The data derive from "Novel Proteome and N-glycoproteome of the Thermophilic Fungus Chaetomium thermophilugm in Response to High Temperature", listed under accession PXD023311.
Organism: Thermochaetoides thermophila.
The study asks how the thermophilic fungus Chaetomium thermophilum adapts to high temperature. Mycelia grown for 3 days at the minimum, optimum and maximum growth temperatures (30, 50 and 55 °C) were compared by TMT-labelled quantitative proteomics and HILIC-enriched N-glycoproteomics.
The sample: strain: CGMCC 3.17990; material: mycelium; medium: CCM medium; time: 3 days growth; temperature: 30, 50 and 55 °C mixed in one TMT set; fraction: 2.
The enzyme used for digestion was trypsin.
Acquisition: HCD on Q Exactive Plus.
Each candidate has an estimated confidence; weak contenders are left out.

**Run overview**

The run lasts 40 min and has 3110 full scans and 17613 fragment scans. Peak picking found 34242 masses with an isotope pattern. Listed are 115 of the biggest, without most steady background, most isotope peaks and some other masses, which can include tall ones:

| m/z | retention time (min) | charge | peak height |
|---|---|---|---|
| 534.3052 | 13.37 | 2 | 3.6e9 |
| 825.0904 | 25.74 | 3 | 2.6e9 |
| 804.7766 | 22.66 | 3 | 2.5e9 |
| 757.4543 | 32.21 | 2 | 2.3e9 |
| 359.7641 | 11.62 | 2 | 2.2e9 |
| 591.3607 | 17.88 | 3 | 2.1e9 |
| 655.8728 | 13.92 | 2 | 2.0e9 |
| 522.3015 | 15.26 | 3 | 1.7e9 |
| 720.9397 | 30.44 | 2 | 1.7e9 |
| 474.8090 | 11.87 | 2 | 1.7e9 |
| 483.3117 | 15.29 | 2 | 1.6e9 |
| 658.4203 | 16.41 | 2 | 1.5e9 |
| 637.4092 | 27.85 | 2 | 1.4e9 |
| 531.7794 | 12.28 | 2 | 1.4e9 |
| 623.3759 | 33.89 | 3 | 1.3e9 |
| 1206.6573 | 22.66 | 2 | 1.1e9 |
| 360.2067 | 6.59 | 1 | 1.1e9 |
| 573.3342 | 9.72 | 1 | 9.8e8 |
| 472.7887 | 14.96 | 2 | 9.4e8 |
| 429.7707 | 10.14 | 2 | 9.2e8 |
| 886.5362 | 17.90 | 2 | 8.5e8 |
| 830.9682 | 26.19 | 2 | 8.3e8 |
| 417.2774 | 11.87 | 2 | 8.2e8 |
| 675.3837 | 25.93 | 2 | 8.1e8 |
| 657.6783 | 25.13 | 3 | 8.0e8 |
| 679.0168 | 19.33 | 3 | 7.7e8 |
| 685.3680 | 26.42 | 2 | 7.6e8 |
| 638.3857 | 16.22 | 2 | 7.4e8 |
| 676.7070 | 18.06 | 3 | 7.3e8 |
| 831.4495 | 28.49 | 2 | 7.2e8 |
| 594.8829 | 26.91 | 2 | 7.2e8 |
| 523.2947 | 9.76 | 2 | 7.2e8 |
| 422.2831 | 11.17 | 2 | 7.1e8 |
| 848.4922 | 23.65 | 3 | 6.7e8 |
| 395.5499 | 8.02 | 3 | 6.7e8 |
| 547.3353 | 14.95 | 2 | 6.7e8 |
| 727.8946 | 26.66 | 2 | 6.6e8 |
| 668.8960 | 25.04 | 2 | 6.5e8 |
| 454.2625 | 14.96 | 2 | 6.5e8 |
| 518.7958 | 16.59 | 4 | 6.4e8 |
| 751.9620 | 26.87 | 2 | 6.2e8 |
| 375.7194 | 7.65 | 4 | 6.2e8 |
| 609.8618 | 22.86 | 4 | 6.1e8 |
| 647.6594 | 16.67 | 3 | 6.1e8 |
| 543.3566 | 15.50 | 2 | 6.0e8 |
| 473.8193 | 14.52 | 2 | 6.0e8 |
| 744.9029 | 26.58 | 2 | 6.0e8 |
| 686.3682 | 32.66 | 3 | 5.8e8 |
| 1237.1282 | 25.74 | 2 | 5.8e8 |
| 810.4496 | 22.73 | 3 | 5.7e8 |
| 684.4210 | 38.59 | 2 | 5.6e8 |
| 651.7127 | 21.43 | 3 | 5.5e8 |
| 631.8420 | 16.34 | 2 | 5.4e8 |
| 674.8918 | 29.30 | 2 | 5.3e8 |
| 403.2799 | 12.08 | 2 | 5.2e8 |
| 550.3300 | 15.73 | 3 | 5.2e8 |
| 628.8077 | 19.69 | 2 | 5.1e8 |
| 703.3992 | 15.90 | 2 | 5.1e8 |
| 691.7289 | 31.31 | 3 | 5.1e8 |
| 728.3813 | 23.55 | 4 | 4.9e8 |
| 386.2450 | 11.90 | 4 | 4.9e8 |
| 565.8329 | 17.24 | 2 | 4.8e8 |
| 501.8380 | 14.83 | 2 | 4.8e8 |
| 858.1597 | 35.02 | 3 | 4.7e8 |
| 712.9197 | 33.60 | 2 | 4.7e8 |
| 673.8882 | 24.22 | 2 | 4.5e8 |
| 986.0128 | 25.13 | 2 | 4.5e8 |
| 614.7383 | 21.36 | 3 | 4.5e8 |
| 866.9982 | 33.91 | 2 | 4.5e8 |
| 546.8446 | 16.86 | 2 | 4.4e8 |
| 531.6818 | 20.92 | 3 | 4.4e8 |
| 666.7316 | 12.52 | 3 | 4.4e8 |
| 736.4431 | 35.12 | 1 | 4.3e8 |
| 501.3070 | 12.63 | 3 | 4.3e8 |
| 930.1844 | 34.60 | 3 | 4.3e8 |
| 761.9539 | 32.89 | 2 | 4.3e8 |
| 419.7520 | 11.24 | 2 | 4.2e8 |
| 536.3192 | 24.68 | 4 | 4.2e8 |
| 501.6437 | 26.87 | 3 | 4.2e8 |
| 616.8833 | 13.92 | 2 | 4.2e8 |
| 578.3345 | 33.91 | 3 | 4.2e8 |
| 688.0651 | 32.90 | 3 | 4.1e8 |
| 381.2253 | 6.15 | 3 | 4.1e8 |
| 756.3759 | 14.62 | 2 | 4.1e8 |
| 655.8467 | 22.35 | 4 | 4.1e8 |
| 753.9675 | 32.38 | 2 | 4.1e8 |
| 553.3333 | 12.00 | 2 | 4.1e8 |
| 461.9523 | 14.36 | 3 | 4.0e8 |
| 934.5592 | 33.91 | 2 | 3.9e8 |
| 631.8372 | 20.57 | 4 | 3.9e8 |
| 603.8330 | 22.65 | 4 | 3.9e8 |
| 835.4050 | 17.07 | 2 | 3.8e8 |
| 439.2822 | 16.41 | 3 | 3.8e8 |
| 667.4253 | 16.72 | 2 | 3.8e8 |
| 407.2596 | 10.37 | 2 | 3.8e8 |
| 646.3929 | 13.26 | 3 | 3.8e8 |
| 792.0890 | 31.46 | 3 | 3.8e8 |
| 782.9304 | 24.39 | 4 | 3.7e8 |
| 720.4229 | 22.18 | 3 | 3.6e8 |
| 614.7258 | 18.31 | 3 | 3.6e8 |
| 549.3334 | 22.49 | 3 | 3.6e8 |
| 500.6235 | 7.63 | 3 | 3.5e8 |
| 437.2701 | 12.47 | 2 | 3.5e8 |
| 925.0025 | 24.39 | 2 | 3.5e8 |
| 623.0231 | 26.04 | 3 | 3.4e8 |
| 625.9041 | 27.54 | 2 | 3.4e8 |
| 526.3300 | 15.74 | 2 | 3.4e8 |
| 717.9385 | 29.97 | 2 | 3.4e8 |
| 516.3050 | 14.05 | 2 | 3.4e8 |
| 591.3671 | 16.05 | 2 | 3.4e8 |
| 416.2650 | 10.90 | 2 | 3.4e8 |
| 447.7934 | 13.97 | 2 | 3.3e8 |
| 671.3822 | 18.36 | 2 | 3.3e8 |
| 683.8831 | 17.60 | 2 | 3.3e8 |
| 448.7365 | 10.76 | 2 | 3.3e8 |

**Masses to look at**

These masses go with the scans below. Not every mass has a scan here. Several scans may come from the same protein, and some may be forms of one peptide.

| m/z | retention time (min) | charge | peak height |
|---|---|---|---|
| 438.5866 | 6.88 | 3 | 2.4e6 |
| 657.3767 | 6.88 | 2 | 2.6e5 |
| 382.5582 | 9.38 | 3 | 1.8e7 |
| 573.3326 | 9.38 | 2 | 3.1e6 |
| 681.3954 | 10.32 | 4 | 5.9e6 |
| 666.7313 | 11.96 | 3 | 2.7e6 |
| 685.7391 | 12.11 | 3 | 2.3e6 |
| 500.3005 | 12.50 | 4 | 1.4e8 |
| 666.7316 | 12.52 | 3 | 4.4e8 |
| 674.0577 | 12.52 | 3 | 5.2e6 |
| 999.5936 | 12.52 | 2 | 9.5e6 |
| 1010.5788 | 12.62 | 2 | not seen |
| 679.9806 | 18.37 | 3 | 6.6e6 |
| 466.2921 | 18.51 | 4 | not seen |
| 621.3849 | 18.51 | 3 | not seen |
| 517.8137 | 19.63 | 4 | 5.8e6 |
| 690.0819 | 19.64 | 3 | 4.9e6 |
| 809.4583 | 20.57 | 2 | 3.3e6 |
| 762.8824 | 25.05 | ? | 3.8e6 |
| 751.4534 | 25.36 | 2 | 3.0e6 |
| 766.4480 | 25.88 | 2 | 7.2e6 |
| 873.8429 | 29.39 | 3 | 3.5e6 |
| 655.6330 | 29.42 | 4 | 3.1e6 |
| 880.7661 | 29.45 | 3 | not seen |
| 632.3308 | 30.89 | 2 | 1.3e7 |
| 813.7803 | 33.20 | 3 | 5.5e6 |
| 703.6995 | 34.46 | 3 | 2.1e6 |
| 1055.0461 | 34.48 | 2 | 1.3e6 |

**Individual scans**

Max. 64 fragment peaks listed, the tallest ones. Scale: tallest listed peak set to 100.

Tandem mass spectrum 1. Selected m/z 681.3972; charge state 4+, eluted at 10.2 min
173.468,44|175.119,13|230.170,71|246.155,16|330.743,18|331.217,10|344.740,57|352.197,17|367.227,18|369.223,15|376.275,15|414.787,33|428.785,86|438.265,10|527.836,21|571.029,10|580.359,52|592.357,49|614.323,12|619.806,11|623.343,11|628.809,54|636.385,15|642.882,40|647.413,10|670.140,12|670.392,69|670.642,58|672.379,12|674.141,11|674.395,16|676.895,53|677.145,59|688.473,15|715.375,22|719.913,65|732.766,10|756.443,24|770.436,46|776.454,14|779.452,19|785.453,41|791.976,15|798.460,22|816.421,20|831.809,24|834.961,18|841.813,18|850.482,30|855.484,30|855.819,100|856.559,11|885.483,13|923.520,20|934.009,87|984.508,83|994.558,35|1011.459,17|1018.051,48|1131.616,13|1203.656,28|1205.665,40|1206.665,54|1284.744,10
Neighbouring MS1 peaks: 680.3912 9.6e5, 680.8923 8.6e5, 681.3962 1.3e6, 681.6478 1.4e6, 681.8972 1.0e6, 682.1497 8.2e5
Marked peaks: 175.119: y1 +R; 369.223: y3 +PP; 614.323: y6 +SAS; 715.375: y7 +T; 816.421: y8 +T; 984.508: y10 +PA; 719.913: y12(2+) +PK(tmt); 770.436: y13(2+) +T; 834.961: y14(2+) +E; 885.483: y15(2+) +T; 934.009: y16(2+) +P; 1018.051: y18(2+) +PA; 331.217: b1 +(tmt)-T; 688.473: b2 +K(tmt); 344.740: b2(2+); 856.559: b4 +PA; 428.785: b4(2+); 527.836: b6(2+) +PT; 592.357: b7(2+) +E; 1284.744: b8 +T; 642.882: b8(2+); 580.359: b10(3+) +PK(tmt); 636.385: b12(3+) +PA; 732.766: b15(3+) +TTS; 756.443: b16(3+) +A; 785.453: b17(3+) +S; 352.197: y3-NH3; 676.895: p-H2O(4+); 677.145: p-NH3(4+); 230.170: cleaved tag
What it could be:
1. (tmt)-TK(tmt)PAPTETPK(tmt)PATTSASPPR (0.99)

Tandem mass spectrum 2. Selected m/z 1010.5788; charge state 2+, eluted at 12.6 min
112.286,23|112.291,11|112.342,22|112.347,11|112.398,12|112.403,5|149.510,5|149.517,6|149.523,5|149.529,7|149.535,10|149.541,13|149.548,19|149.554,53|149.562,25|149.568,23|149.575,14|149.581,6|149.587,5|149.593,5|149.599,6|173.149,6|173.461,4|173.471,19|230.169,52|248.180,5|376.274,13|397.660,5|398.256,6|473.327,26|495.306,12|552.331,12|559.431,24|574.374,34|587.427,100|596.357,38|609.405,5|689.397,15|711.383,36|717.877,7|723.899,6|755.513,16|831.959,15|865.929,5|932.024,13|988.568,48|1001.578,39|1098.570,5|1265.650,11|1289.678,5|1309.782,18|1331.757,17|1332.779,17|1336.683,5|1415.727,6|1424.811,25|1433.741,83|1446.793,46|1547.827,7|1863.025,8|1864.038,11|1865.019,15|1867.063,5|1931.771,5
Marked peaks: 376.274: y1 +K(tmt); 473.327: y2 +P; 574.374: y3 +T; 711.383: y4 +D(na); 1265.650: y10; 1336.683: y11 +A; 1433.741: y12 +P; 587.427: b1 +(tmt)-K(tmt); 755.513: b3 +PA; 1309.782: b9; 1446.793: b10 +D(na); 723.899: b10(2+); 1547.827: b11 +T; 1415.727: y12-H2O; 559.431: a1; 1001.578: p-H2O(2+); 230.169: cleaved tag
What it could be:
1. (tmt)-K(tmt)PAPAATVDDTPK(tmt), carrying a sodium ion in place of a proton (+21.982 Da) at an undetermined site (0.90)

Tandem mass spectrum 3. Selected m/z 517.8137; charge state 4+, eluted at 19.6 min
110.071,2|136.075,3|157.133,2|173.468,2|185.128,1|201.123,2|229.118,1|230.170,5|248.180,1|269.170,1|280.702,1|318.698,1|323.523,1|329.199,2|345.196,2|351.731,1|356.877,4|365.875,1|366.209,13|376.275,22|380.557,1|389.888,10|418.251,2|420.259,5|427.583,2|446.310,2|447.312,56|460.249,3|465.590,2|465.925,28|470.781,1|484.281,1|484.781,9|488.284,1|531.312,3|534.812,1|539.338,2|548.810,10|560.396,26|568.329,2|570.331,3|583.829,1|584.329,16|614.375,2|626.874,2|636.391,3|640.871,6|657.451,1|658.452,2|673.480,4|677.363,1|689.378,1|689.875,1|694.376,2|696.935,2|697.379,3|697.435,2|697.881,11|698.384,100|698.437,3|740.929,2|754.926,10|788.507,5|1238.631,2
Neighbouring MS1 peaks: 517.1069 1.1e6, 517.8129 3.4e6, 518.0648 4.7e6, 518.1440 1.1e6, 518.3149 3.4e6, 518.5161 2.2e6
Marked peaks: 376.275: y1 +K(tmt); 447.312: y2 +A; 560.396: y3 +L; 280.702: y3(2+); 673.480: y4 +I; 788.507: y5 +N(deam); 345.196: b1 +(tmt)-D; 351.731: b2(2+) +K(tmt); 420.259: b3(2+) +H; 484.781: b4(2+) +E; 323.523: b4(3+); 548.810: b5(2+) +Q; 366.209: b5(3+); 584.329: b6(2+) +A; 389.888: b6(3+); 640.871: b7(2+) +L; 427.583: b7(3+); 698.384: b8(2+) +N(deam); 465.925: b8(3+); 754.926: b9(2+) +I; 689.378: b8-H2O(2+); 689.875: b8-NH3(2+); 157.133: AL-CO internal; 185.128: AL internal; 201.123: LN(deam)-CO internal; 229.118: LN(deam) internal; 110.071: immonium H; 230.170: cleaved tag
What it could be:
1. (tmt)-DK(tmt)HEQALN(deam)ILAK(tmt) (0.99)

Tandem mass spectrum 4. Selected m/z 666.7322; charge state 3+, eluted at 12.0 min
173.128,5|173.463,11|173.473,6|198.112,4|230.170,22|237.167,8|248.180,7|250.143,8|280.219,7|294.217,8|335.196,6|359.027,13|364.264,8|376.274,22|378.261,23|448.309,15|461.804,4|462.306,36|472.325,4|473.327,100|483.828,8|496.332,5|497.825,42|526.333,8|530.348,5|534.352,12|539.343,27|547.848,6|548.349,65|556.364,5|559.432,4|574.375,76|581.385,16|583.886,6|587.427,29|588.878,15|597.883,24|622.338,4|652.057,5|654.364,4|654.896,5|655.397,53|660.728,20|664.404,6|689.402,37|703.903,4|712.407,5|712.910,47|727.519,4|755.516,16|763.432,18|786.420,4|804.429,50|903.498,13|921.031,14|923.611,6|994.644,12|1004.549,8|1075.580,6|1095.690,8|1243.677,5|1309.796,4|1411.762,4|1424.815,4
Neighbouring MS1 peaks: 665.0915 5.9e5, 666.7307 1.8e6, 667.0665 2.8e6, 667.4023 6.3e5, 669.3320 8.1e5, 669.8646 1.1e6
Relative to scan 2, the neutral mass is about 21.97 Da lighter. The peaks in common include scan 2's b1, b3, b9, y1, y2 and y3. Moved by the same mass, divided by the ion's charge: that scan's b10 to 1424.815, b10(2+) to 712.910, y4 to 689.402, y10 to 1243.677, y12 to 1411.762.
Marked peaks: 376.274: y1 +K(tmt); 473.327: y2 +P; 237.167: y2(2+); 574.375: y3 +T; 689.402: y4 +D; 804.429: y5 +D; 903.498: y6 +V; 1004.549: y7 +T; 1075.580: y8 +A; 1243.677: y10 +PA; 622.338: y10(2+); 1411.762: y12 +PA; 587.427: b1 +(tmt)-K(tmt); 294.217: b1(2+); 755.516: b3 +PA; 378.261: b3(2+); 923.611: b5 +PA; 462.306: b5(2+); 994.644: b6 +A; 497.825: b6(2+); 1095.690: b7 +T; 548.349: b7(2+); 597.883: b8(2+) +V; 1309.796: b9 +D; 655.397: b9(2+); 1424.815: b10 +D; 712.910: b10(2+); 763.432: b11(2+) +T; 556.364: y3-H2O; 786.420: y5-H2O; 539.343: b7-H2O(2+); 588.878: b8-H2O(2+); 703.903: b10-H2O(2+); 559.432: a1; 727.519: a3; 660.728: p-H2O(3+); 230.170: cleaved tag
What it could be:
1. (tmt)-K(tmt)PAPAATVDDTPK(tmt) (0.99)

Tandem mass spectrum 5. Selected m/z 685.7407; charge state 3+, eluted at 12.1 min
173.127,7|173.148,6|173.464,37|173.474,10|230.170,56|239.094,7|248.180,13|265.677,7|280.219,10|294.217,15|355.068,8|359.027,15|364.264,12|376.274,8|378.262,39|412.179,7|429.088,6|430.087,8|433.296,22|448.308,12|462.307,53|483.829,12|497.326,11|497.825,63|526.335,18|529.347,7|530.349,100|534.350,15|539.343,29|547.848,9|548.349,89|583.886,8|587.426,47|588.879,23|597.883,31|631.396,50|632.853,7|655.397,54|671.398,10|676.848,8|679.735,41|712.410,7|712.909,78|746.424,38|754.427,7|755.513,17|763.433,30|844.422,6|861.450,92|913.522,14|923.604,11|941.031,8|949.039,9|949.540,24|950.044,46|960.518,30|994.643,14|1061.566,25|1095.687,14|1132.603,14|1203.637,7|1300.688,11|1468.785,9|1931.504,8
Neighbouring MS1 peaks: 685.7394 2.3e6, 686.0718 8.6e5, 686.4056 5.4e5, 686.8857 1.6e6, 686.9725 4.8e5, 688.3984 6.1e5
Marked peaks: no assignments
What it could be: no confident match

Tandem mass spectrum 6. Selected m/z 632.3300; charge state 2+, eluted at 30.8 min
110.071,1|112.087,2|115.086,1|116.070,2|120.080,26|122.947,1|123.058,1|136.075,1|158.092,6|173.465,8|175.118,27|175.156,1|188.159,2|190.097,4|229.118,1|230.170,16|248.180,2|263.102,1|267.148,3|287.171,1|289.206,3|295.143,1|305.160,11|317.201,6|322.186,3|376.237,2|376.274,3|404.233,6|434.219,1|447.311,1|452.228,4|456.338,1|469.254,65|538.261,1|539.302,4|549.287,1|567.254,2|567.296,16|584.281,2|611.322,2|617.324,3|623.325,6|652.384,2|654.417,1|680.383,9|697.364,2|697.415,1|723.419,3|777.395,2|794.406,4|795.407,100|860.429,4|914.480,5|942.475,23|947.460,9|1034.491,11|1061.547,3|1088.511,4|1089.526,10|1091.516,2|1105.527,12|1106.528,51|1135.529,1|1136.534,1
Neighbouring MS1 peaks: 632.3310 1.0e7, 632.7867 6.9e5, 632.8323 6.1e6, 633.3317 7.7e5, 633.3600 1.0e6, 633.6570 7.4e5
Marked peaks: 175.118: y1 +R; 322.186: y2 +F; 469.254: y3 +F; 584.281: y4 +D; 697.364: y5 +L; 860.429: y6 +Y; 947.460: y7 +S; 317.201: b1 +(tmt)-S; 404.233: b2 +S; 567.296: b3 +Y; 680.383: b4 +L; 795.407: b5 +D; 942.475: b6 +F; 158.092: y1-NH3; 305.160: y2-NH3; 452.228: y3-NH3; 567.254: y4-NH3; 549.287: b3-H2O; 777.395: b5-H2O; 289.206: a1; 376.237: a2; 539.302: a3; 652.384: a4; 914.480: a6; 623.325: p-H2O(2+); 229.118: LD internal; 263.102: DF internal; 267.148: FF-CO internal; 295.143: FF internal; 112.087: immonium R-NH3; 120.080: immonium F; 136.075: immonium Y; 230.170: cleaved tag
What it could be:
1. (tmt)-SSYLDFFR (0.99)

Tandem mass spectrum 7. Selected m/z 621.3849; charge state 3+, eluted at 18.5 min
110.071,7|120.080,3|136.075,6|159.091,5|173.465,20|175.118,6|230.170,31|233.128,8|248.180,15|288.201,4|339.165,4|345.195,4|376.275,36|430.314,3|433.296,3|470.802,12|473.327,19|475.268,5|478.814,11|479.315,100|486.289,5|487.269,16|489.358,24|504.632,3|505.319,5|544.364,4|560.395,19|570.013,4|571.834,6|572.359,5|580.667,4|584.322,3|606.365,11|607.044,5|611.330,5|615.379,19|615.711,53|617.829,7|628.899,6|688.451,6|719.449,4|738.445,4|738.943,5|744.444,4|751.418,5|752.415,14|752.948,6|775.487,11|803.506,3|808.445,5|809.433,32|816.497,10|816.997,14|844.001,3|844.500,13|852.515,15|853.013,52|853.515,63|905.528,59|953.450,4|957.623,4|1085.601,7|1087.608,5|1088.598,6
Marked peaks: 376.275: y1 +K(tmt); 505.319: y2 +E; 606.365: y3 +T; 719.449: y4 +L; 905.528: y5 +W; 738.943: y8(2+) +K(tmt)VD; 957.623: b4; 479.315: b4(2+); 572.359: b5(2+) +W; 628.899: b6(2+) +L; 470.802: b4-NH3(2+); 615.379: p-H2O(3+); 615.711: p-NH3(3+); 159.091: immonium W; 230.170: cleaved tag
What it could be:
1. (tmt)-RK(tmt)VDWLTEK(tmt) (0.99)

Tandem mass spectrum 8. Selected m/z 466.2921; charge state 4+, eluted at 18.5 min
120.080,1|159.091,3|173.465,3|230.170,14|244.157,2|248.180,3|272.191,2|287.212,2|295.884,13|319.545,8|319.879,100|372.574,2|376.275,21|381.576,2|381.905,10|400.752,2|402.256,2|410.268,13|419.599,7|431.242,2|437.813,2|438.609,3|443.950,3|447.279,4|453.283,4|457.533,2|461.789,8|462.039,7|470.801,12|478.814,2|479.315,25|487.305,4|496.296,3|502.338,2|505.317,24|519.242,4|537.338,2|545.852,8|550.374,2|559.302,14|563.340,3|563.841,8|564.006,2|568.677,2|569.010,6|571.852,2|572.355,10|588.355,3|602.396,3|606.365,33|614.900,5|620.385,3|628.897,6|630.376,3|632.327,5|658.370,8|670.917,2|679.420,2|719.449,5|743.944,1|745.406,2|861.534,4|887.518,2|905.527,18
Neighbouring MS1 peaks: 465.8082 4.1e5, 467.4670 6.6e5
Same neutral mass as scan 7, at another charge and at about the same time. Shared peaks include that scan's b4(2+), b5(2+), b6(2+), y1, y2, y3, y4 and y5.
Marked peaks: 376.275: y1 +K(tmt); 505.317: y2 +E; 606.365: y3 +T; 719.449: y4 +L; 905.527: y5 +W; 479.315: b4(2+); 319.879: b4(3+); 572.355: b5(2+) +W; 381.905: b5(3+); 628.897: b6(2+) +L; 419.599: b6(3+); 679.420: b7(2+) +T; 453.283: b7(3+); 743.944: b8(2+) +E; 496.296: b8(3+); 487.305: y2-H2O; 244.157: y2-H2O(2+); 588.355: y3-H2O; 887.518: y5-H2O; 470.801: b4-NH3(2+); 563.841: b5-NH3(2+); 620.385: b6-NH3(2+); 461.789: p-H2O(4+); 462.039: p-NH3(4+); 159.091: immonium W; 230.170: cleaved tag
What it could be:
1. (tmt)-RK(tmt)VDWLTEK(tmt) (0.98)

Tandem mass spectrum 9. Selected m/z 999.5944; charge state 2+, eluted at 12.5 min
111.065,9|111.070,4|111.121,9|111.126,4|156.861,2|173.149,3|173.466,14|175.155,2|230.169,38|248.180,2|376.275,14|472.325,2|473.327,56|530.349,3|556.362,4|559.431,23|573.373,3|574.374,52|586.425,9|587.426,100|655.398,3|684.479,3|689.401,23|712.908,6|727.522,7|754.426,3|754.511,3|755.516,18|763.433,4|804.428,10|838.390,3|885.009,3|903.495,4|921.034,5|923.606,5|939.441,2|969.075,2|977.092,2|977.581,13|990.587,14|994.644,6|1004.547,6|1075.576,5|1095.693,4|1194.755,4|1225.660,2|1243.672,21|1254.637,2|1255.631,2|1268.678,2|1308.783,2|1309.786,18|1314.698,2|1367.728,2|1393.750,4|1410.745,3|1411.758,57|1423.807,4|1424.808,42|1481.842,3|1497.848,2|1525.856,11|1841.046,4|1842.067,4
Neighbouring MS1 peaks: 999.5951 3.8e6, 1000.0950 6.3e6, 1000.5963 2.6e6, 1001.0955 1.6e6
Same neutral mass as scan 4, at another charge and at about the same time. Recurring here: scan 4's y3, y4, y5, y6, y7, y8, y10 and y12.
Marked peaks: 376.275: y1 +K(tmt); 473.327: y2 +P; 574.374: y3 +T; 689.401: y4 +D; 804.428: y5 +D; 903.495: y6 +V; 1004.547: y7 +T; 1075.576: y8 +A; 1243.672: y10 +PA; 1314.698: y11 +A; 1411.758: y12 +P; 587.426: b1 +(tmt)-K(tmt); 684.479: b2 +P; 755.516: b3 +A; 923.606: b5 +PA; 994.644: b6 +A; 1095.693: b7 +T; 1194.755: b8 +V; 1309.786: b9 +D; 655.398: b9(2+); 1424.808: b10 +D; 712.908: b10(2+); 1525.856: b11 +T; 763.433: b11(2+); 556.362: y3-H2O; 1225.660: y10-H2O; 1393.750: y12-H2O; 754.426: b11-H2O(2+); 559.431: a1; 727.522: a3; 990.587: p-H2O(2+); 230.169: cleaved tag
What it could be:
1. (tmt)-K(tmt)PAPAATVDDTPK(tmt) (0.99)

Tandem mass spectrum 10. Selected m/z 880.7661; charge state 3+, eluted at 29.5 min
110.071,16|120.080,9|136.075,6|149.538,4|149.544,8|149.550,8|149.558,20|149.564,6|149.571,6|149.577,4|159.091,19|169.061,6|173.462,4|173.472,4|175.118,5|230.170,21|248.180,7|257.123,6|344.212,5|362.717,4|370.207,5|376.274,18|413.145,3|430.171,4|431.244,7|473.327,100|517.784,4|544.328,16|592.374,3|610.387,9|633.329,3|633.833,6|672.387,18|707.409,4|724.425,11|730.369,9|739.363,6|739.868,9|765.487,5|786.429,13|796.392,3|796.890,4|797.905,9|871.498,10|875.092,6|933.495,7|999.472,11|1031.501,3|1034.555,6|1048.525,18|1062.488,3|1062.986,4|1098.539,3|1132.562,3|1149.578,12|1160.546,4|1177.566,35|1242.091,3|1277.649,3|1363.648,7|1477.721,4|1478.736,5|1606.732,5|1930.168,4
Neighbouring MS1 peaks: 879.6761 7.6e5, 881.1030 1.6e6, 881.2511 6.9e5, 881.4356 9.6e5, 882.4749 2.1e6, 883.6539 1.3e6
Marked peaks: 376.274: y1 +K(tmt); 473.327: y2 +P; 610.387: y3 +H; 724.425: y4 +N; 362.717: y4(2+); 871.498: y5 +F; 1034.555: y6 +Y; 517.784: y6(2+); 1149.578: y7 +D; 1277.649: y8 +Q; 796.890: y10(2+) +EW; 344.212: b1 +(tmt)-N; 431.244: b2 +S; 544.328: b3 +I; 672.387: b4 +Q; 786.429: b5 +N; 933.495: b6 +F; 1048.525: b7 +D; 1177.566: b8 +E; 1363.648: b9 +W; 1606.732: b11 +QD; 592.374: y3-H2O; 707.409: y4-NH3; 1132.562: y7-NH3; 1031.501: b7-NH3; 1160.546: b8-NH3; 875.092: p-NH3(3+); 430.171: WQD internal; 110.071: immonium H; 120.080: immonium F; 136.075: immonium Y; 159.091: immonium W; 230.170: cleaved tag
What it could be:
1. (tmt)-NSIQNFDEWQDYFNHPK(tmt) (0.99)

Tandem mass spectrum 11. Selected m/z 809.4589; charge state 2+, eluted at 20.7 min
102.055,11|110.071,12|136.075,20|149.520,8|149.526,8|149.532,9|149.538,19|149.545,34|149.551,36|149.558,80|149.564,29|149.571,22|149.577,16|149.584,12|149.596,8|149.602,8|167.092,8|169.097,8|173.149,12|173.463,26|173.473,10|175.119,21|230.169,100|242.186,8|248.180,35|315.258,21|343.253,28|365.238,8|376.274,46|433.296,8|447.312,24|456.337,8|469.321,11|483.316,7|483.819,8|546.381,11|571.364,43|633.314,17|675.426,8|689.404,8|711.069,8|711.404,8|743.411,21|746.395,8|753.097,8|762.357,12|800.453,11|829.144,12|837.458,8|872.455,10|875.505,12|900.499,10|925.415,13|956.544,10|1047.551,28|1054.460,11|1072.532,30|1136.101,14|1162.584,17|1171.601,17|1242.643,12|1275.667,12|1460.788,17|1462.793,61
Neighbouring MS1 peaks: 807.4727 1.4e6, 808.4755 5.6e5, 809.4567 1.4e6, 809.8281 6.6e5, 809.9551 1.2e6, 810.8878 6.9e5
Marked peaks: 376.274: y1 +K(tmt); 447.312: y2 +A; 546.381: y3 +V; 675.426: y4 +E; 875.505: y6 +EA; 1047.551: y8 +GD; 1162.584: y9 +D; 1275.667: y10 +I; 343.253: b1 +(tmt)-I; 456.337: b2 +I; 571.364: b3 +D; 743.411: b5 +GD; 872.455: b6 +E; 1072.532: b8 +AE; 1171.601: b9 +V; 1242.643: b10 +A; 315.258: a1; 800.453: p-H2O(2+); 102.055: immonium E; 230.169: cleaved tag
What it could be:
1. (tmt)-IIDGDEAEVAK(tmt) (0.99)

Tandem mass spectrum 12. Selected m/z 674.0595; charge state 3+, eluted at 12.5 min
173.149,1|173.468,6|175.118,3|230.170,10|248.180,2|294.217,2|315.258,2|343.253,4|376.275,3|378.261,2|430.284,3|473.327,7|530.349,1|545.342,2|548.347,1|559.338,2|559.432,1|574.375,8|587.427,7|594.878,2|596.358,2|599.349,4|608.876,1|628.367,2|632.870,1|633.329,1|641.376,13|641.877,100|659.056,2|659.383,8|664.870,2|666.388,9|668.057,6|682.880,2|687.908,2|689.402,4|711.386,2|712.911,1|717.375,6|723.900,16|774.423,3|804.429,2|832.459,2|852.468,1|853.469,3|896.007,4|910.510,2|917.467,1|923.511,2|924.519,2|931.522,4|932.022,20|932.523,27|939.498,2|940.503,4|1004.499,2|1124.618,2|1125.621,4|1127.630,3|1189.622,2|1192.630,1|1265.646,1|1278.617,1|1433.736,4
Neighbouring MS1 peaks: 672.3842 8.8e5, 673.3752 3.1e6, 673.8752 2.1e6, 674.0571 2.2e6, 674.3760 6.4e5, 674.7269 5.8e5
Marked peaks: no assignments
What it could be: unknown

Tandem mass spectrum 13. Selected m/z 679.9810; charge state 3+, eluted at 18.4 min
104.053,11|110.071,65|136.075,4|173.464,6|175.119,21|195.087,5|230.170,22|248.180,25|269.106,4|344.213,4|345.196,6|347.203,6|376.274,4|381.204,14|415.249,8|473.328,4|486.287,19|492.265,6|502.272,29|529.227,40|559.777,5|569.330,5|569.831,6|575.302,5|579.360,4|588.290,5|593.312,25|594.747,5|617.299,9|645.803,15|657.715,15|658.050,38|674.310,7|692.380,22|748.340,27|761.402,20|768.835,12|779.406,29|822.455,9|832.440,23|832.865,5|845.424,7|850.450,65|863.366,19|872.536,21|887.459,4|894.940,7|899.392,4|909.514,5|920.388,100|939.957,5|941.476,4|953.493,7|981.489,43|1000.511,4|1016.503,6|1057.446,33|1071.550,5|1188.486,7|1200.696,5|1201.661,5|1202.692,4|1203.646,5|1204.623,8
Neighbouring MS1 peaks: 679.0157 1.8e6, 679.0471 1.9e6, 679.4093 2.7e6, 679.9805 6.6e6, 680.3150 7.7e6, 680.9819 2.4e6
Marked peaks: 175.119: y1 +R; 502.272: y4 +QAQ; 617.299: y5 +D; 748.340: y6 +M; 863.366: y7 +D; 920.388: y8 +G; 1057.446: y9 +H; 529.227: y9(2+); 1188.486: y10 +M; 594.747: y10(2+); 345.196: b1 +(tmt)-D; 492.265: b2 +F; 593.312: b3 +T; 692.380: b4 +V; 779.406: b5 +S; 850.450: b6 +A; 981.489: b7 +M; 559.777: b8(2+) +H; 588.290: b9(2+) +G; 645.803: b10(2+) +D; 768.835: b12(2+) +MD; 832.865: b13(2+) +Q; 575.302: b3-H2O; 761.402: b5-H2O; 832.440: b6-H2O; 822.455: a6; 953.493: a7; 674.310: p-NH3(3+); 195.087: HG internal; 269.106: MH internal; 104.053: immonium M; 110.071: immonium H; 230.170: cleaved tag
What it could be:
1. (tmt)-DFTVSAMHGDMDQAQR (0.99)

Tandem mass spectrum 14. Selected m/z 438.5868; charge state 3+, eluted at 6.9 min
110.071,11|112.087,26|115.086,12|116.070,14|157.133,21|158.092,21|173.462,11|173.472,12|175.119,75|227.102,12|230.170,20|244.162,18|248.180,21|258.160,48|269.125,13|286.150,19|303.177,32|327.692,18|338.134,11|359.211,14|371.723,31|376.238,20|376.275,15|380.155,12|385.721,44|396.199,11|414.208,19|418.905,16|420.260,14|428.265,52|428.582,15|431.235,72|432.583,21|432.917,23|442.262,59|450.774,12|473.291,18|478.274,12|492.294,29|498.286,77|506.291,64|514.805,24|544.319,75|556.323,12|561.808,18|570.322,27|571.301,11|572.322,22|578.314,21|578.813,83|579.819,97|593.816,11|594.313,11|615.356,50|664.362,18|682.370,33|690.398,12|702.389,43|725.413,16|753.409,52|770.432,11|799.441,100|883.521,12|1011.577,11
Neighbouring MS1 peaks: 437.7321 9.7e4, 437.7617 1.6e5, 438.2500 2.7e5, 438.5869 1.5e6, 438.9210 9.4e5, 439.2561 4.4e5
Marked peaks: 175.119: y1 +R; 303.177: y2 +Q; 431.235: y3 +Q; 544.319: y4 +I; 615.356: y5 +A; 702.389: y6 +S; 799.441: y7 +P; 478.274: y8(2+) +R; 359.211: b1 +(tmt)-E; 258.160: b2(2+) +R; 770.432: b5 +PSA; 385.721: b5(2+); 883.521: b6 +I; 442.262: b6(2+); 1011.577: b7 +Q; 506.291: b7(2+); 570.322: b8(2+) +Q; 158.092: y1-NH3; 286.150: y2-NH3; 414.208: y3-NH3; 498.286: b2-NH3; 682.370: b4-NH3; 753.409: b5-NH3; 561.808: b8-NH3(2+); 432.583: p-H2O(3+); 112.087: immonium R-NH3; 230.170: cleaved tag; 432.917: p-H2O(3+) isotope
What it could be:
1. (tmt)-ERPSAIQQR (0.99)

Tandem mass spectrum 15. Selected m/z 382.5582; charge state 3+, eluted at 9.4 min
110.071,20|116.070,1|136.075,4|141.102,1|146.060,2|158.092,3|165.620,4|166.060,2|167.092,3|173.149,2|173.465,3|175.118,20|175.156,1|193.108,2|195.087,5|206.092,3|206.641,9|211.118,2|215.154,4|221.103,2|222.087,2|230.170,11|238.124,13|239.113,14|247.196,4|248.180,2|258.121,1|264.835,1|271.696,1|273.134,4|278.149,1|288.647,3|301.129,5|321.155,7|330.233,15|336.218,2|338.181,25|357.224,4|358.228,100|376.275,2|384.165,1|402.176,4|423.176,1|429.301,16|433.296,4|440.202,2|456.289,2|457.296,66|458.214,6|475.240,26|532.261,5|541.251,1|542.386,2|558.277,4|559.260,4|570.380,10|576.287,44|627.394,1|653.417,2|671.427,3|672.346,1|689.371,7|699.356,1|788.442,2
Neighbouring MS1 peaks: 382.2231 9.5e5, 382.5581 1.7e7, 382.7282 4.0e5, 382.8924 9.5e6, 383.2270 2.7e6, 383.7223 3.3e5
Marked peaks: 175.118: y1 +R; 338.181: y2 +Y; 475.240: y3 +H; 238.124: y3(2+); 576.287: y4 +T; 288.647: y4(2+); 689.371: y5 +I; 788.442: y6 +V; 358.228: b1 +(tmt)-Q; 457.296: b2 +V; 570.380: b3 +I; 671.427: b4 +T; 158.092: y1-NH3; 321.155: y2-NH3; 458.214: y3-NH3; 558.277: y4-H2O; 559.260: y4-NH3; 672.346: y5-NH3; 653.417: b4-H2O; 330.233: a1; 429.301: a2; 542.386: a3; 211.118: TH-CO internal; 221.103: TH-H2O internal; 239.113: TH internal; 273.134: HY-CO internal; 301.129: HY internal; 384.165: THY-H2O internal; 402.176: THY internal; 110.071: immonium H; 136.075: immonium Y; 230.170: cleaved tag
What it could be:
1. (tmt)-QVITHYR (0.99)

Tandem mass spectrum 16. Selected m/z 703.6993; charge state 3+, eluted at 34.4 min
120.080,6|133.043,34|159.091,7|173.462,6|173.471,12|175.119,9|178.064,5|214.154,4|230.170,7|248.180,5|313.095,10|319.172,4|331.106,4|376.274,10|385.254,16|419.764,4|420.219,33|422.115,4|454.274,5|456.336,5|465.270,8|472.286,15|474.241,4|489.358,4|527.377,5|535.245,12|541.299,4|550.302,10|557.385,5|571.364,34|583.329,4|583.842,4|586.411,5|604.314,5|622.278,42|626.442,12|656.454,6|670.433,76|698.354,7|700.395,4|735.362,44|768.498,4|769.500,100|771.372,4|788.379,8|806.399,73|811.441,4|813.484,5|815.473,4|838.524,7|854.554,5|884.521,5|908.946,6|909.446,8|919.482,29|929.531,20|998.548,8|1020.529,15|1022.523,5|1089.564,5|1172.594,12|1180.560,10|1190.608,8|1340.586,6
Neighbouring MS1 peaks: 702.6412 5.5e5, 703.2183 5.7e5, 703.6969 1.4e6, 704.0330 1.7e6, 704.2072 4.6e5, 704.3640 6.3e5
Marked peaks: 175.119: y1 +R; 319.172: y3 +GS; 420.219: y4 +T; 535.245: y5 +D; 622.278: y6 +S; 735.362: y7 +L; 806.399: y8 +A; 919.482: y9 +L; 1020.529: y10 +T; 1180.560: y11 +C(cam); 1340.586: y12 +C(cam); 456.336: b2 +(tmt)-IL; 571.364: b3 +D; 670.433: b4 +V; 769.500: b5 +V; 929.531: b6 +C(cam); 1089.564: b7 +C(cam); 1190.608: b8 +T; 1172.594: b8-H2O; 422.115: C(cam)C(cam)T internal; 133.043: immonium C(cam); 230.170: cleaved tag
What it could be:
1. (tmt)-ILDVVC(cam)C(cam)TLALSDTGSR (0.99)

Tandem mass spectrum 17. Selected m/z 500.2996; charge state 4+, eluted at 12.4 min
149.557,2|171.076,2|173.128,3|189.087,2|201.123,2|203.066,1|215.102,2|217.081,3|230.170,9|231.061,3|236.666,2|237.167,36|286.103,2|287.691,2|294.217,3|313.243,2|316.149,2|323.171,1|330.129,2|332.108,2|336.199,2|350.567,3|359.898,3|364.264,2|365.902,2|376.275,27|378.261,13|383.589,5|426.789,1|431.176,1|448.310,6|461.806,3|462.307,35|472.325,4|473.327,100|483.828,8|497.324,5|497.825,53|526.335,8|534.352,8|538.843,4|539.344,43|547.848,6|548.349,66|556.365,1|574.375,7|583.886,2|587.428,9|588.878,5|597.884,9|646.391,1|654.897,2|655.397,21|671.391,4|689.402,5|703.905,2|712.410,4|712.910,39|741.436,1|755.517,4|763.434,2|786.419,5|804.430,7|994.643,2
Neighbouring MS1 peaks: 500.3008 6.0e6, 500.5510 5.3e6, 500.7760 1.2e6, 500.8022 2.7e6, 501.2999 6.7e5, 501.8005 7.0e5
The same neutral mass as scan 9, in a different charge state and at about the same time. Shared peaks include scan 9's b9(2+), b10(2+), b11(2+), y1, y2, y3, y4 and y5.
Marked peaks: 376.275: y1 +K(tmt); 473.327: y2 +P; 237.167: y2(2+); 574.375: y3 +T; 287.691: y3(2+); 689.402: y4 +D; 804.430: y5 +D; 587.428: b1 +(tmt)-K(tmt); 294.217: b1(2+); 755.517: b3 +PA; 378.261: b3(2+); 426.789: b4(2+) +P; 462.307: b5(2+) +A; 994.643: b6 +A; 497.825: b6(2+); 548.349: b7(2+) +T; 597.884: b8(2+) +V; 655.397: b9(2+) +D; 712.910: b10(2+) +D; 763.434: b11(2+) +T; 556.365: y3-H2O; 671.391: y4-H2O; 336.199: y4-H2O(2+); 786.419: y5-H2O; 539.344: b7-H2O(2+); 588.878: b8-H2O(2+); 646.391: b9-H2O(2+); 703.905: b10-H2O(2+); 173.128: TV-CO internal; 189.087: DT-CO internal; 201.123: TV internal; 203.066: DD-CO internal; 215.102: VD internal; 217.081: DT internal; 231.061: DD internal; 316.149: TVD internal; 330.129: VDD internal; 332.108: DDT internal; 431.176: TVDD internal; 230.170: cleaved tag
What it could be:
1. (tmt)-K(tmt)PAPAATVDDTPK(tmt) (0.99)

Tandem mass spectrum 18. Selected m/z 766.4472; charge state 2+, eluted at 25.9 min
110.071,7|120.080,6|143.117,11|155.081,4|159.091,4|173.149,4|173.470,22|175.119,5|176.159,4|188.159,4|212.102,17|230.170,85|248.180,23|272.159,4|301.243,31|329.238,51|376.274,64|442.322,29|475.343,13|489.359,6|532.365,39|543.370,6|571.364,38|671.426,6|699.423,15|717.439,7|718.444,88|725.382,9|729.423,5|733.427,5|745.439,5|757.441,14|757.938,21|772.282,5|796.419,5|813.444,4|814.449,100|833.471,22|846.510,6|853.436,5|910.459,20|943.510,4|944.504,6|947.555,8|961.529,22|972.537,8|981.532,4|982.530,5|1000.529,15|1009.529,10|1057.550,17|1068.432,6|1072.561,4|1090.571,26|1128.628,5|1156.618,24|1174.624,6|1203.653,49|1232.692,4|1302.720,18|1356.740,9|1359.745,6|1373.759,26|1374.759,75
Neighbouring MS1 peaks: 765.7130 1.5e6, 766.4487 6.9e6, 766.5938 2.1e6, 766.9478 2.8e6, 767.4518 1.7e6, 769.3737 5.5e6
Marked peaks: 376.274: y1 +K(tmt); 475.343: y2 +V; 532.365: y3 +G; 718.444: y4 +W; 833.471: y5 +D; 961.529: y6 +Q; 1090.571: y7 +E; 1203.653: y8 +L; 329.238: b1 +(tmt)-V; 442.322: b2 +L; 571.364: b3 +E; 699.423: b4 +Q; 814.449: b5 +D; 1000.529: b6 +W; 1057.550: b7 +G; 1156.618: b8 +V; 943.510: y6-H2O; 944.504: y6-NH3; 1072.561: y7-H2O; 301.243: a1; 543.370: a3; 671.426: a4; 972.537: a6; 1128.628: a8; 757.441: p-H2O(2+); 757.938: p-NH3(2+); 159.091: immonium W; 230.170: cleaved tag
What it could be:
1. (tmt)-VLEQDWGVK(tmt) (0.99)

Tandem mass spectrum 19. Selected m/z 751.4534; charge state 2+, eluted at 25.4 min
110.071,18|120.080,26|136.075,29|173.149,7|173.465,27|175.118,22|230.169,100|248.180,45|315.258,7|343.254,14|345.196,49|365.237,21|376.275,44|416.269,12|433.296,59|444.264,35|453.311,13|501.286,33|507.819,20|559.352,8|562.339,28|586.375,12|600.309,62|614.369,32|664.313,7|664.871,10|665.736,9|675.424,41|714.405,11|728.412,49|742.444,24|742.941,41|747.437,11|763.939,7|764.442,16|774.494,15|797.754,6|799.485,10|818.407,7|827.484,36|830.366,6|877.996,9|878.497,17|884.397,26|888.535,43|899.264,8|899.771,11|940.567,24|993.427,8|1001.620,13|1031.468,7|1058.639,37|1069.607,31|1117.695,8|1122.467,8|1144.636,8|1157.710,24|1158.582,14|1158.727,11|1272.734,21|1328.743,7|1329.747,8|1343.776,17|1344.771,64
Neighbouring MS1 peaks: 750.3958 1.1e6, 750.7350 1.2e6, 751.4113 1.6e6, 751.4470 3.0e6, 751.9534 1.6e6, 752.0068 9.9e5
Marked peaks: 376.275: y1 +K(tmt); 433.296: y2 +G; 562.339: y3 +E; 675.424: y4 +L; 774.494: y5 +V; 888.535: y6 +N; 1001.620: y7 +I; 1058.639: y8 +G; 1157.710: y9 +V; 345.196: b1 +(tmt)-D; 444.264: b2 +V; 501.286: b3 +G; 614.369: b4 +I; 728.412: b5 +N; 827.484: b6 +V; 940.567: b7 +L; 1069.607: b8 +E; 416.269: a2; 586.375: a4; 799.485: a6; 742.444: p-H2O(2+); 742.941: p-NH3(2+); 230.169: cleaved tag
What it could be:
1. (tmt)-DVGINVLEGK(tmt) (0.99)

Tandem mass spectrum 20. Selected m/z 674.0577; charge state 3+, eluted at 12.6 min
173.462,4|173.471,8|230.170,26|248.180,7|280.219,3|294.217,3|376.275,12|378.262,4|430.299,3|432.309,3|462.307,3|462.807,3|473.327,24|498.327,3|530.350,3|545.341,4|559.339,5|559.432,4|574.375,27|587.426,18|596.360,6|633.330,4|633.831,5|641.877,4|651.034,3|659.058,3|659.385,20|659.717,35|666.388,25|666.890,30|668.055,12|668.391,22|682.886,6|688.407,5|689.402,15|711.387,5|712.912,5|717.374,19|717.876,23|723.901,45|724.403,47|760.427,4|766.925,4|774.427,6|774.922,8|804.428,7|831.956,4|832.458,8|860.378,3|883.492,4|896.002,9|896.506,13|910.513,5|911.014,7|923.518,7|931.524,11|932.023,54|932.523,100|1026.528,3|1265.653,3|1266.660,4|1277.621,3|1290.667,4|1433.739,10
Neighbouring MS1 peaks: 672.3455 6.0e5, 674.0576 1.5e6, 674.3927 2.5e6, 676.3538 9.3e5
The same neutral mass and time as scan 2, whose b10(2+), y2, y3, y4, y10 and y12 are here too. So this is probably the same peptide, though this scan can't settle it alone.
Marked peaks: no assignments
What it could be: none found

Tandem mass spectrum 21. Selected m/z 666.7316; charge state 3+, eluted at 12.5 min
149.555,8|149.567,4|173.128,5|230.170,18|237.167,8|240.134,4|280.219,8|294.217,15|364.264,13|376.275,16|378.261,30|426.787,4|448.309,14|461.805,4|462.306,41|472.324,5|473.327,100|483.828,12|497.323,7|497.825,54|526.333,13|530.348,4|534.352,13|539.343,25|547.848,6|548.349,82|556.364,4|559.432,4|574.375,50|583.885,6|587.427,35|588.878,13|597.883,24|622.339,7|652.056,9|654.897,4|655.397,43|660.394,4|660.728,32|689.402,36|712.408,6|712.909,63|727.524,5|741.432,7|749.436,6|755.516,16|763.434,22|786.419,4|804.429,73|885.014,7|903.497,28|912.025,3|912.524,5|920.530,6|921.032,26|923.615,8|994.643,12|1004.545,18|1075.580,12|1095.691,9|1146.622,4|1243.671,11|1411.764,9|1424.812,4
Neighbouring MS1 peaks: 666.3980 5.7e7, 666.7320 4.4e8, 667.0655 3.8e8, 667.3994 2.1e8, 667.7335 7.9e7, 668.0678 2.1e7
Same neutral mass as scan 9, at another charge and at about the same time. Recurring here: that scan's y3, y4, y5, y6, y7, y8, y10 and y12.
Marked peaks: 376.275: y1 +K(tmt); 473.327: y2 +P; 237.167: y2(2+); 574.375: y3 +T; 689.402: y4 +D; 804.429: y5 +D; 903.497: y6 +V; 1004.545: y7 +T; 1075.580: y8 +A; 1146.622: y9 +A; 1243.671: y10 +P; 622.339: y10(2+); 1411.764: y12 +PA; 587.427: b1 +(tmt)-K(tmt); 294.217: b1(2+); 755.516: b3 +PA; 378.261: b3(2+); 426.787: b4(2+) +P; 923.615: b5 +A; 462.306: b5(2+); 994.643: b6 +A; 497.825: b6(2+); 1095.691: b7 +T; 548.349: b7(2+); 597.883: b8(2+) +V; 655.397: b9(2+) +D; 1424.812: b10 +D; 712.909: b10(2+); 763.434: b11(2+) +T; 556.364: y3-H2O; 786.419: y5-H2O; 539.343: b7-H2O(2+); 588.878: b8-H2O(2+); 559.432: a1; 727.524: a3; 660.728: p-H2O(3+); 240.134: APA internal; 230.170: cleaved tag
What it could be:
1. (tmt)-K(tmt)PAPAATVDDTPK(tmt) (0.99)

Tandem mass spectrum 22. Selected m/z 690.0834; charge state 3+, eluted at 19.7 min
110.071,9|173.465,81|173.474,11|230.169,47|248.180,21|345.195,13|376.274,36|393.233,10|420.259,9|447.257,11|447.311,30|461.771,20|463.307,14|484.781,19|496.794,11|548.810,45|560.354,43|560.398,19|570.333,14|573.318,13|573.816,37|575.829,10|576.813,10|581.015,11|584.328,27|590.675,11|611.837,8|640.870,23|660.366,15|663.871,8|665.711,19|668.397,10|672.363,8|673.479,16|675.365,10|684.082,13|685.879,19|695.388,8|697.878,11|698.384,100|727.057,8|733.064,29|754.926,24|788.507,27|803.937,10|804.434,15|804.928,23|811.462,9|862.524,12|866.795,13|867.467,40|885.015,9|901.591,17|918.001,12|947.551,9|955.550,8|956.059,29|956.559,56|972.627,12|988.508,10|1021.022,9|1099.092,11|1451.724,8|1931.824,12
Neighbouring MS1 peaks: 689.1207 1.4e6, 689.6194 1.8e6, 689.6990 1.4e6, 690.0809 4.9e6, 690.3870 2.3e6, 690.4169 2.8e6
The same neutral mass as scan 3, in a different charge state and at about the same time. The peaks in common include that scan's b7(2+), b8(2+), b9(2+), y1, y2, y3, y4 and y5.
Marked peaks: 376.274: y1 +K(tmt); 447.311: y2 +A; 560.398: y3 +L; 673.479: y4 +I; 788.507: y5 +N(deam); 901.591: y6 +L; 972.627: y7 +A; 862.524: y11(2+); 345.195: b1 +(tmt)-D; 420.259: b3(2+) +K(tmt)H; 484.781: b4(2+) +E; 548.810: b5(2+) +Q; 584.328: b6(2+) +A; 640.870: b7(2+) +L; 698.384: b8(2+) +N(deam); 754.926: b9(2+) +I; 811.462: b10(2+) +L; 684.082: p-H2O(3+); 110.071: immonium H; 230.169: cleaved tag
What it could be:
1. (tmt)-DK(tmt)HEQALN(deam)ILAK(tmt) (0.99)

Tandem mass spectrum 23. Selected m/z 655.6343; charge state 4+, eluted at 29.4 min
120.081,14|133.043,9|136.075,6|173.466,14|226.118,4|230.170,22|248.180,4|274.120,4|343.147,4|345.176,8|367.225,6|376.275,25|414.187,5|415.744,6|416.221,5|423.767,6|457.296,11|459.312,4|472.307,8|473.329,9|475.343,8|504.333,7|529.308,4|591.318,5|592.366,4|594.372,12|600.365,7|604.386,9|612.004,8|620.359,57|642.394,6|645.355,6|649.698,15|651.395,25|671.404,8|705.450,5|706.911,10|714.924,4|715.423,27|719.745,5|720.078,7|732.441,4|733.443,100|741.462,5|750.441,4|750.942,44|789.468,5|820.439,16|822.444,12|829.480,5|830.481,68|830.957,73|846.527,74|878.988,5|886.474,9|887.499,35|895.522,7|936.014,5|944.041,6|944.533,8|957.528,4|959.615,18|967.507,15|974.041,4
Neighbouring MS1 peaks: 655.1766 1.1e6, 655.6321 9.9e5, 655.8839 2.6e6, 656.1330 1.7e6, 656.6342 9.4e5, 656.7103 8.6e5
Marked peaks: 376.275: y1 +K(tmt); 475.343: y2 +V; 604.386: y3 +E; 830.481: y5 +PE; 415.744: y5(2+); 594.372: y6(2+) +K(tmt); 651.395: y7(2+) +N; 715.423: y8(2+) +Q; 750.942: y9(2+) +A; 830.957: y10(2+) +C(cam); 887.499: y11(2+) +L; 457.296: b3 +(tmt)-GVA; 620.359: b4 +Y; 733.443: b5 +L; 846.527: b6 +L; 959.615: b7 +L; 895.522: b12(2+); 944.041: b13(2+) +P; 642.394: y7-H2O(2+); 706.911: y8-NH3(2+); 822.444: y10-NH3(2+); 878.988: y11-NH3(2+); 592.366: a4; 705.450: a5; 274.120: LC(cam) internal; 472.307: NK(tmt) internal; 600.365: QNK(tmt) internal; 671.404: AQNK(tmt) internal; 133.043: immonium C(cam); 136.075: immonium Y; 230.170: cleaved tag
What it could be:
1. (tmt)-GVAYLLLC(cam)AQNK(tmt)PEEVK(tmt) (0.99)

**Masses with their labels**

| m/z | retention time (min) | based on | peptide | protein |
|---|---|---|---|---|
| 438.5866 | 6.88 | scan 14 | (tmt)-ERPSAIQQR | ATP-dependent RNA helicase eIF4A (G0SGQ7) |
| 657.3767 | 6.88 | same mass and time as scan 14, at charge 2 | (tmt)-ERPSAIQQR | ATP-dependent RNA helicase eIF4A (G0SGQ7) |
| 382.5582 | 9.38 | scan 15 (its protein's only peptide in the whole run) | (tmt)-QVITHYR | DUF8035 domain-containing protein (G0S1R6) (rests on one peptide) |
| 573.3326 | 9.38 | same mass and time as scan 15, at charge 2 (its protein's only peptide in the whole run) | (tmt)-QVITHYR | DUF8035 domain-containing protein (G0S1R6) (rests on one peptide) |
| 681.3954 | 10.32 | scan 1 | (tmt)-TK(tmt)PAPTETPK(tmt)PATTSASPPR | Zinc-binding domain-containing protein (G0SE85) |
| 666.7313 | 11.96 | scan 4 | (tmt)-K(tmt)PAPAATVDDTPK(tmt) | Major facilitator superfamily (MFS) profile domain-containing protein (G0SCI1) |
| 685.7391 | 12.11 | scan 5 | unlabelled | - |
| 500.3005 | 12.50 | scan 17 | (tmt)-K(tmt)PAPAATVDDTPK(tmt) | Major facilitator superfamily (MFS) profile domain-containing protein (G0SCI1) |
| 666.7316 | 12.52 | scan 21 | (tmt)-K(tmt)PAPAATVDDTPK(tmt) | Major facilitator superfamily (MFS) profile domain-containing protein (G0SCI1) |
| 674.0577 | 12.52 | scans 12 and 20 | unlabelled | - |
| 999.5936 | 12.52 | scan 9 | (tmt)-K(tmt)PAPAATVDDTPK(tmt) | Major facilitator superfamily (MFS) profile domain-containing protein (G0SCI1) |
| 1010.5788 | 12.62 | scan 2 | (tmt)-K(tmt)PAPAATVDDTPK(tmt) with a sodium ion in place of a proton (+21.982 Da); the site is not settled | Major facilitator superfamily (MFS) profile domain-containing protein (G0SCI1) |
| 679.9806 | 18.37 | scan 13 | (tmt)-DFTVSAMHGDMDQAQR | ATP-dependent RNA helicase eIF4A (G0SGQ7) |
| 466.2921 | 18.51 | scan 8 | (tmt)-RK(tmt)VDWLTEK(tmt) | ATP-dependent RNA helicase eIF4A (G0SGQ7) |
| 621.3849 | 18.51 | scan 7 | (tmt)-RK(tmt)VDWLTEK(tmt) | ATP-dependent RNA helicase eIF4A (G0SGQ7) |
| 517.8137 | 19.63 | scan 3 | (tmt)-DK(tmt)HEQALN(deam)ILAK(tmt) | Major facilitator superfamily (MFS) profile domain-containing protein (G0SCI1) |
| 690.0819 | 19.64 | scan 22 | (tmt)-DK(tmt)HEQALN(deam)ILAK(tmt) | Major facilitator superfamily (MFS) profile domain-containing protein (G0SCI1) |
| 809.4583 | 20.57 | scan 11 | (tmt)-IIDGDEAEVAK(tmt) | Major facilitator superfamily (MFS) profile domain-containing protein (G0SCI1) |
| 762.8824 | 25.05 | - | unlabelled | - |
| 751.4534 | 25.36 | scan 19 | (tmt)-DVGINVLEGK(tmt) | Zinc-binding domain-containing protein (G0SE85) |
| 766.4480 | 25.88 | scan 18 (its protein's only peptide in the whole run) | (tmt)-VLEQDWGVK(tmt) | Flavoprotein domain-containing protein (G0SE52) (rests on one peptide) |
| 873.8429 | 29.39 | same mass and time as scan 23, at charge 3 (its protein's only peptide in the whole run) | (tmt)-GVAYLLLC(cam)AQNK(tmt)PEEVK(tmt) | Uncharacterized protein (G0RZL1) (rests on one peptide) |
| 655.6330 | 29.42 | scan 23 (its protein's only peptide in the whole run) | (tmt)-GVAYLLLC(cam)AQNK(tmt)PEEVK(tmt) | Uncharacterized protein (G0RZL1) (rests on one peptide) |
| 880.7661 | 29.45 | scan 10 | (tmt)-NSIQNFDEWQDYFNHPK(tmt) | Major facilitator superfamily (MFS) profile domain-containing protein (G0SCI1) |
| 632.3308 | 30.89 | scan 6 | (tmt)-SSYLDFFR | Major facilitator superfamily (MFS) profile domain-containing protein (G0SCI1) |
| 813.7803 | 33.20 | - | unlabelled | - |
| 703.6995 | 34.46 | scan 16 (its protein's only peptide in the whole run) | (tmt)-ILDVVC(cam)C(cam)TLALSDTGSR | Nonsense-mediated mRNA decay factor (G0S4Q0) (rests on one peptide) |
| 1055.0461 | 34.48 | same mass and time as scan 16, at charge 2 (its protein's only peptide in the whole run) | (tmt)-ILDVVC(cam)C(cam)TLALSDTGSR | Nonsense-mediated mRNA decay factor (G0S4Q0) (rests on one peptide) |

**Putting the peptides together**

- Scans 1 and 19: 2 peptides of Zinc-binding domain-containing protein (CTHT_0062850, G0SE85, Chaetomium thermophilum). These scans cover residues 33-42 and 274-293 of its 854 residues.
- Scans 2, 3, 4, 6, 9, 10, 11, 17, 21 and 22: 5 peptides of Major facilitator superfamily (MFS) profile domain-containing protein (CTHT_0057310, G0SCI1, Chaetomium thermophilum). These scans cover residues 7-19, 56-72, 227-238, 271-278 and 488-498 of its 512 residues.
- Scans 7, 8, 13 and 14: 3 peptides of ATP-dependent RNA helicase eIF4A (CTHT_0067210, G0SGQ7, Chaetomium thermophilum). These scans cover residues 45-53, 274-282 and 287-302 of its 397 residues.